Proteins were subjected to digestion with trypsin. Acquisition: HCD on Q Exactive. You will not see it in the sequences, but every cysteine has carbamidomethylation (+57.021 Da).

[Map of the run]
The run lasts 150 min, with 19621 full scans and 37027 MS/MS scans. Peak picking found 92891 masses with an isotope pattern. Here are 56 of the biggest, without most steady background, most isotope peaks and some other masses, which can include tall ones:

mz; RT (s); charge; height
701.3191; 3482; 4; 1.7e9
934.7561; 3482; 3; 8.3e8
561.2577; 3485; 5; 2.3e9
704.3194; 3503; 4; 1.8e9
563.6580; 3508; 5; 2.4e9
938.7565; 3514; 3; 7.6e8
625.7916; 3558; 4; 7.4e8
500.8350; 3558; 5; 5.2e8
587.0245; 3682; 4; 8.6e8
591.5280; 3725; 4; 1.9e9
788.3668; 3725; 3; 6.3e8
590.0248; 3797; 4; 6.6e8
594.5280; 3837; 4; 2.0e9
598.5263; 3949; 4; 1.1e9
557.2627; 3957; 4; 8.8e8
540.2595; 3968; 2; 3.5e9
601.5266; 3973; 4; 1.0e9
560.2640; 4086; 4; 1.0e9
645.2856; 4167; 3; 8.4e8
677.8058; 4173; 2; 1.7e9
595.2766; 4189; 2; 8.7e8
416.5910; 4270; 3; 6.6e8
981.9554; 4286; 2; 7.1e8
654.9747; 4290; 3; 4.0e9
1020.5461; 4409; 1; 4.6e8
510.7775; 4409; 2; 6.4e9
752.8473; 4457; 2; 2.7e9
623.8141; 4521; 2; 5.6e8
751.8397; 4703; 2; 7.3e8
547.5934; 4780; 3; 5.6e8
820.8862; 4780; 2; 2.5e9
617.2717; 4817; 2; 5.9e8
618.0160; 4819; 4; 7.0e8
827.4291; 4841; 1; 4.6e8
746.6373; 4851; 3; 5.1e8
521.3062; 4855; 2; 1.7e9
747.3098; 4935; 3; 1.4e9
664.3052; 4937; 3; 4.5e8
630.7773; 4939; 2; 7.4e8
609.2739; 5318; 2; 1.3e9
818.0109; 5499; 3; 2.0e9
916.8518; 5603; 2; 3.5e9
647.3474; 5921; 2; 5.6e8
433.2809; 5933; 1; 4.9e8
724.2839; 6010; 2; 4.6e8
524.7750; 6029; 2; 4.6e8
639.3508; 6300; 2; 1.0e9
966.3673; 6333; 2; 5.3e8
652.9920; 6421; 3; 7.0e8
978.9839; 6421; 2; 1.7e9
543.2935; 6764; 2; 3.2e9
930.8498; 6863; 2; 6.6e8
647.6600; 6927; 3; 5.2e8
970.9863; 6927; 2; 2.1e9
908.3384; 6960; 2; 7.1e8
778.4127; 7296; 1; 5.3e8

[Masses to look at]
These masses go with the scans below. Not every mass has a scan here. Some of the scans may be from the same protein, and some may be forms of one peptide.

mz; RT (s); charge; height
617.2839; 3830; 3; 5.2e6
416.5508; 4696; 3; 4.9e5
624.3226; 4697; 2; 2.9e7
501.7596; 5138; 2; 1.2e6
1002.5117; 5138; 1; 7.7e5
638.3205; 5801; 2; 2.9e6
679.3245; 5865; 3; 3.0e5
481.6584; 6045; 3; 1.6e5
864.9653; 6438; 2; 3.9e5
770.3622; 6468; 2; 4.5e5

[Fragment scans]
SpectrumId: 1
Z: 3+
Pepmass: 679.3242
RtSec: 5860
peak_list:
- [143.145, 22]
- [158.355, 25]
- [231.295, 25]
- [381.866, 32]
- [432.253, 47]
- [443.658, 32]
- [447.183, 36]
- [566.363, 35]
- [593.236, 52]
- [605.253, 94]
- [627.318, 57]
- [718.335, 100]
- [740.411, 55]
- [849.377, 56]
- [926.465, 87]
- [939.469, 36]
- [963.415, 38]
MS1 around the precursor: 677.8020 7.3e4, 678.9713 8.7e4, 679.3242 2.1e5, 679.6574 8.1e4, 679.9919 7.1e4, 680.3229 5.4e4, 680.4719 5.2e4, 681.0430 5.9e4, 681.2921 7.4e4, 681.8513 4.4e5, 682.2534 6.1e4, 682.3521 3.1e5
Peptide: RN(+0.98)VGQAIADFNMIEEGDR, probability 0.70; RNVGQ(+0.98)AIADFNMIEEGDR, probability 0.15; something unlisted, probability 0.15
Explained peaks (top candidate): y_5 605.25; b_6 627.32; y_6 718.34; b_7 740.41; y_7 849.38; b_9 926.47; y_8 963.42

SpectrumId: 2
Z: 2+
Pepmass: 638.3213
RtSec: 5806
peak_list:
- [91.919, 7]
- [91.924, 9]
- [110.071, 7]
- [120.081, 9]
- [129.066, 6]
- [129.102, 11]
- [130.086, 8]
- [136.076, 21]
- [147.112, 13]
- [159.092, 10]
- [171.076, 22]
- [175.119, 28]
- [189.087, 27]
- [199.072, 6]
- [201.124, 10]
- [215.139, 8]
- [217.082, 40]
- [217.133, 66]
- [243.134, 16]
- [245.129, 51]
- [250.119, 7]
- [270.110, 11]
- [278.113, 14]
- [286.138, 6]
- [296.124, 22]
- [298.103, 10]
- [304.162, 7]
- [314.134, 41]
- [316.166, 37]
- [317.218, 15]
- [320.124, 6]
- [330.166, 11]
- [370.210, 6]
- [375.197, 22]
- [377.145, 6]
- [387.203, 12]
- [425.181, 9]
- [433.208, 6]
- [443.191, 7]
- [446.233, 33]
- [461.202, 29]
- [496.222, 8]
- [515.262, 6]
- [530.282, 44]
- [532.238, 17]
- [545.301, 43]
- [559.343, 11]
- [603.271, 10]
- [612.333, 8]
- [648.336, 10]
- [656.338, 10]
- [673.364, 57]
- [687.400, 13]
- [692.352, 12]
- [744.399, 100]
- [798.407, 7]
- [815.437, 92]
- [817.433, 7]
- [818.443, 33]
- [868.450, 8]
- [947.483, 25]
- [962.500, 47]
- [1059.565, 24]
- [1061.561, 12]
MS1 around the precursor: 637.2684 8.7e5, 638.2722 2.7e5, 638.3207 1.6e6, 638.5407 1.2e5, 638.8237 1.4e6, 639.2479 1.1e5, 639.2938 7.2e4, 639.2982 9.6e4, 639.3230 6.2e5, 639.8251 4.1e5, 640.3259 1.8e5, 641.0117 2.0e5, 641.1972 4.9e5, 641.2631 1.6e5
Peptide: (+27.99)-STPFAAQVAAER, probability 0.80; something unlisted, probability 0.20
Explained peaks: immonium F 120.08; y_1 175.12; a_2 189.09; b_2-H2O 199.07; b_2 217.08; int PF-CO 217.13; int PF 245.13; a_3 286.14; b_3-H2O 296.12; y_2 304.16; b_3 314.13; int PFA 316.17; int AAQV 370.21; y_3 375.20; int PFAA 387.20; a_4 433.21; b_4-H2O 443.19; y_4 446.23; b_4 461.20; int PFAAQ 515.26; y_10^2+ 530.28; b_5 532.24; y_5 545.30; b_6 603.27; y_6-NH3 656.34; y_6 673.36; y_7 744.40; y_8-NH3 798.41; y_8 815.44; y_9 962.50; y_10 1059.57

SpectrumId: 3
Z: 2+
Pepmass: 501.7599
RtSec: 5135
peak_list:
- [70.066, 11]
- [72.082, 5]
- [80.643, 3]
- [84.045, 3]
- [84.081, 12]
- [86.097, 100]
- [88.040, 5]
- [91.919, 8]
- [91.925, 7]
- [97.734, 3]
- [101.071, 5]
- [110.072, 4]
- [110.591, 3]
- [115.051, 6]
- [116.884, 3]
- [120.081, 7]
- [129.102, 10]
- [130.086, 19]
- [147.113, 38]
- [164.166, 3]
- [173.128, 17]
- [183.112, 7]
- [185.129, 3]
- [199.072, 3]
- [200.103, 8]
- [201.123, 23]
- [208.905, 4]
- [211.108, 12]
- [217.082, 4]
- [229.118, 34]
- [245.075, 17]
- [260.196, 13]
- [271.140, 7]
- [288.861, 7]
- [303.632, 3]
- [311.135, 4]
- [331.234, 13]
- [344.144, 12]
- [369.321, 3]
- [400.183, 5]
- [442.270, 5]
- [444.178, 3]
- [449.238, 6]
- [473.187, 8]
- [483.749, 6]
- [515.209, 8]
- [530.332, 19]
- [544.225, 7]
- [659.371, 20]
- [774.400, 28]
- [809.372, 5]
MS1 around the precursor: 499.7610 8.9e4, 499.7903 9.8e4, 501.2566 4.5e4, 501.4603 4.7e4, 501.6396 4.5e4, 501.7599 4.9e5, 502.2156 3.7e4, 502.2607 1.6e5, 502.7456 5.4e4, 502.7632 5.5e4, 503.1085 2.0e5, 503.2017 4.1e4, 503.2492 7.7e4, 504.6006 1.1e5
Peptide: (+27.99)-SLDEAQAIK, probability 0.85; something unlisted, probability 0.15
Explained peaks: immonium E-H2O 84.05; immonium K-NH3 84.08; immonium L/I 86.10; a_1 88.04; immonium Q 101.07; y_1-H2O 129.10; y_1-NH3 130.09; y_1 147.11; int AI 185.13; int AQ 200.10; a_2 201.12; b_2-H2O 211.11; int DE-CO 217.08; b_2 229.12; int DE 245.08; y_2 260.20; int AQA 271.14; y_3 331.23; b_3 344.14; int EAQA 400.18; y_4-NH3 442.27; b_4 473.19; y_5 530.33; b_5 544.23; y_6 659.37; y_7 774.40

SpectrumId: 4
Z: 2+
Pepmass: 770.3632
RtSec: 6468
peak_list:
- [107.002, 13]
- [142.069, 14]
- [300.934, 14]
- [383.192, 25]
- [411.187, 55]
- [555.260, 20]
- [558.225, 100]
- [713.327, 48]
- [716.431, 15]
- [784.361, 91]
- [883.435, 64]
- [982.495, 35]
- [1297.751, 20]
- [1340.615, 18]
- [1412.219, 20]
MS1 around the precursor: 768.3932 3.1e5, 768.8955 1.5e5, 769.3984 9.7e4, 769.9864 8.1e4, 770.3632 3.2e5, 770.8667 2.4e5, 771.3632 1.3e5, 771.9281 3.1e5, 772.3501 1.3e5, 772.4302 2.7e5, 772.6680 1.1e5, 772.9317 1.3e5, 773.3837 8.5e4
Peptide: (-17.03)-QADLM(+15.99)VVAGTCFTK, probability 0.90
Explained peaks: a_4 383.19; b_4 411.19; y_4 555.26; b_5 558.23; y_6 713.33; y_7 784.36; y_8 883.44; y_9 982.50; y_12-NH3 1340.62

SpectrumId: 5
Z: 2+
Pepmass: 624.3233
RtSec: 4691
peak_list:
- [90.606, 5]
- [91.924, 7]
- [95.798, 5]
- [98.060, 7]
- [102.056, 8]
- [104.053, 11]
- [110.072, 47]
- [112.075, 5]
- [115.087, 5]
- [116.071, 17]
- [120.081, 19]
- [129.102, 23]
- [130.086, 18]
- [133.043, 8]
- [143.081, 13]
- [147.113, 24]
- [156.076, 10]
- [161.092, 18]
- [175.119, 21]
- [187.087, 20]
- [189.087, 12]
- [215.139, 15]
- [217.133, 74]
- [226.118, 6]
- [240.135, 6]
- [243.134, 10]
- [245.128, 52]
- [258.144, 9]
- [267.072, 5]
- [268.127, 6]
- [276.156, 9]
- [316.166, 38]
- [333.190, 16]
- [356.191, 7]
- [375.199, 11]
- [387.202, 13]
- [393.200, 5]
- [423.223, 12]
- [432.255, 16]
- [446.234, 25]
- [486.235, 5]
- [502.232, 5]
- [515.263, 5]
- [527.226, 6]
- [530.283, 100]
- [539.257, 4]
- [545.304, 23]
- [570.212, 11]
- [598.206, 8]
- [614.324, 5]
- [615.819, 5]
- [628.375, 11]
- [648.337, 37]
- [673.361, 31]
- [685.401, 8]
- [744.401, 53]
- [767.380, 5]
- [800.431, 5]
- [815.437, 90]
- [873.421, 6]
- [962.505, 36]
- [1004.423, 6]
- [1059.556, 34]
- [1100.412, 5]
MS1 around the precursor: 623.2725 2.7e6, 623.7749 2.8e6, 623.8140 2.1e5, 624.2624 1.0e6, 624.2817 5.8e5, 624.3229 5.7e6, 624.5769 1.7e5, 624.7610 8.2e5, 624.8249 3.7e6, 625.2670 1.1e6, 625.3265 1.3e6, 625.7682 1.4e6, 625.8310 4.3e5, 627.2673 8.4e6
Peptide: STPFAAQVAAER, probability 0.99
Explained peaks: immonium E 102.06; int AA-CO 115.09; immonium F 120.08; int AA 143.08; a_2 161.09; y_1 175.12; b_2 189.09; int PF-CO 217.13; int PF 245.13; a_3 258.14; b_3-H2O 268.13; int PFA 316.17; y_3 375.20; int PFAA 387.20; y_4 446.23; b_5-H2O 486.24; int PFAAQ 515.26; y_10^2+ 530.28; y_5 545.30; y_6 673.36; y_7 744.40; y_8 815.44; y_9 962.51; y_10 1059.56

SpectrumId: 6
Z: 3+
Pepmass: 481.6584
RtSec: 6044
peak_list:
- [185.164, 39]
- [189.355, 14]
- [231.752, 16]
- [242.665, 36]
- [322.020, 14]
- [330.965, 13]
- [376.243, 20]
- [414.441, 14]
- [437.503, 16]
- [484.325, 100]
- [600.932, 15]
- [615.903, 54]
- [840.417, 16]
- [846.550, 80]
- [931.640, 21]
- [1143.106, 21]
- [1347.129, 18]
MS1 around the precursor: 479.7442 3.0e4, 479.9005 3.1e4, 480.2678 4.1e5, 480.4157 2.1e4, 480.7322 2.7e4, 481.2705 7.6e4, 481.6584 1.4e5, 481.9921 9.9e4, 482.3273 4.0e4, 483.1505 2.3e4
Peptide: IVIRPLPGLPVVR(+14.02), probability 0.35; something unlisted, probability 0.65
Explained peaks: a_2 185.16; y_4^2+ 242.67; y_7^2+ 376.24; y_4 484.33; y_11^2+ 615.90; b_8 846.55

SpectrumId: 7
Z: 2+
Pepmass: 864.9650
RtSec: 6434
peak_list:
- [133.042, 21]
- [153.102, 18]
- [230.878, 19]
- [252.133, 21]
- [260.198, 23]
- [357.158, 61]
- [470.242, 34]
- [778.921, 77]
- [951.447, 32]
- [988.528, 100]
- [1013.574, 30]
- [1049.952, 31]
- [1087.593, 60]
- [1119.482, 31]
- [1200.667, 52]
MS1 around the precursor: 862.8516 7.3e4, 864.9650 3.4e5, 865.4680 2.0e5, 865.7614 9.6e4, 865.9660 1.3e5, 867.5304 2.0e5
Peptide: ATPMQLVNGDEVLTLK, probability 0.90
Explained peaks: b_3-H2O 252.13; y_2 260.20; int PMQ 357.16; int PMQL 470.24; y_14^2+ 778.92; y_9 988.53; y_10 1087.59; y_11 1200.67

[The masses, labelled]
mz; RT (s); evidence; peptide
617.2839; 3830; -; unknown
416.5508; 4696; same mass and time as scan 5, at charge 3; STPFAAQVAAER
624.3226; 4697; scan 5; STPFAAQVAAER
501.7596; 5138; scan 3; (+27.99)-SLDEAQAIK
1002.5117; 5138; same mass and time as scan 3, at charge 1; (+27.99)-SLDEAQAIK
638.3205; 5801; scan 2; (+27.99)-STPFAAQVAAER (uncertain)
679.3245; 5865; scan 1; RN(+0.98)VGQAIADFNMIEEGDR (site uncertain)
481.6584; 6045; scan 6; IVIRPLPGLPVVR(+14.02) (only a guess)
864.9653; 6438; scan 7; ATPMQLVNGDEVLTLK
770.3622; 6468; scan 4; (-17.03)-QADLM(+15.99)VVAGTCFTK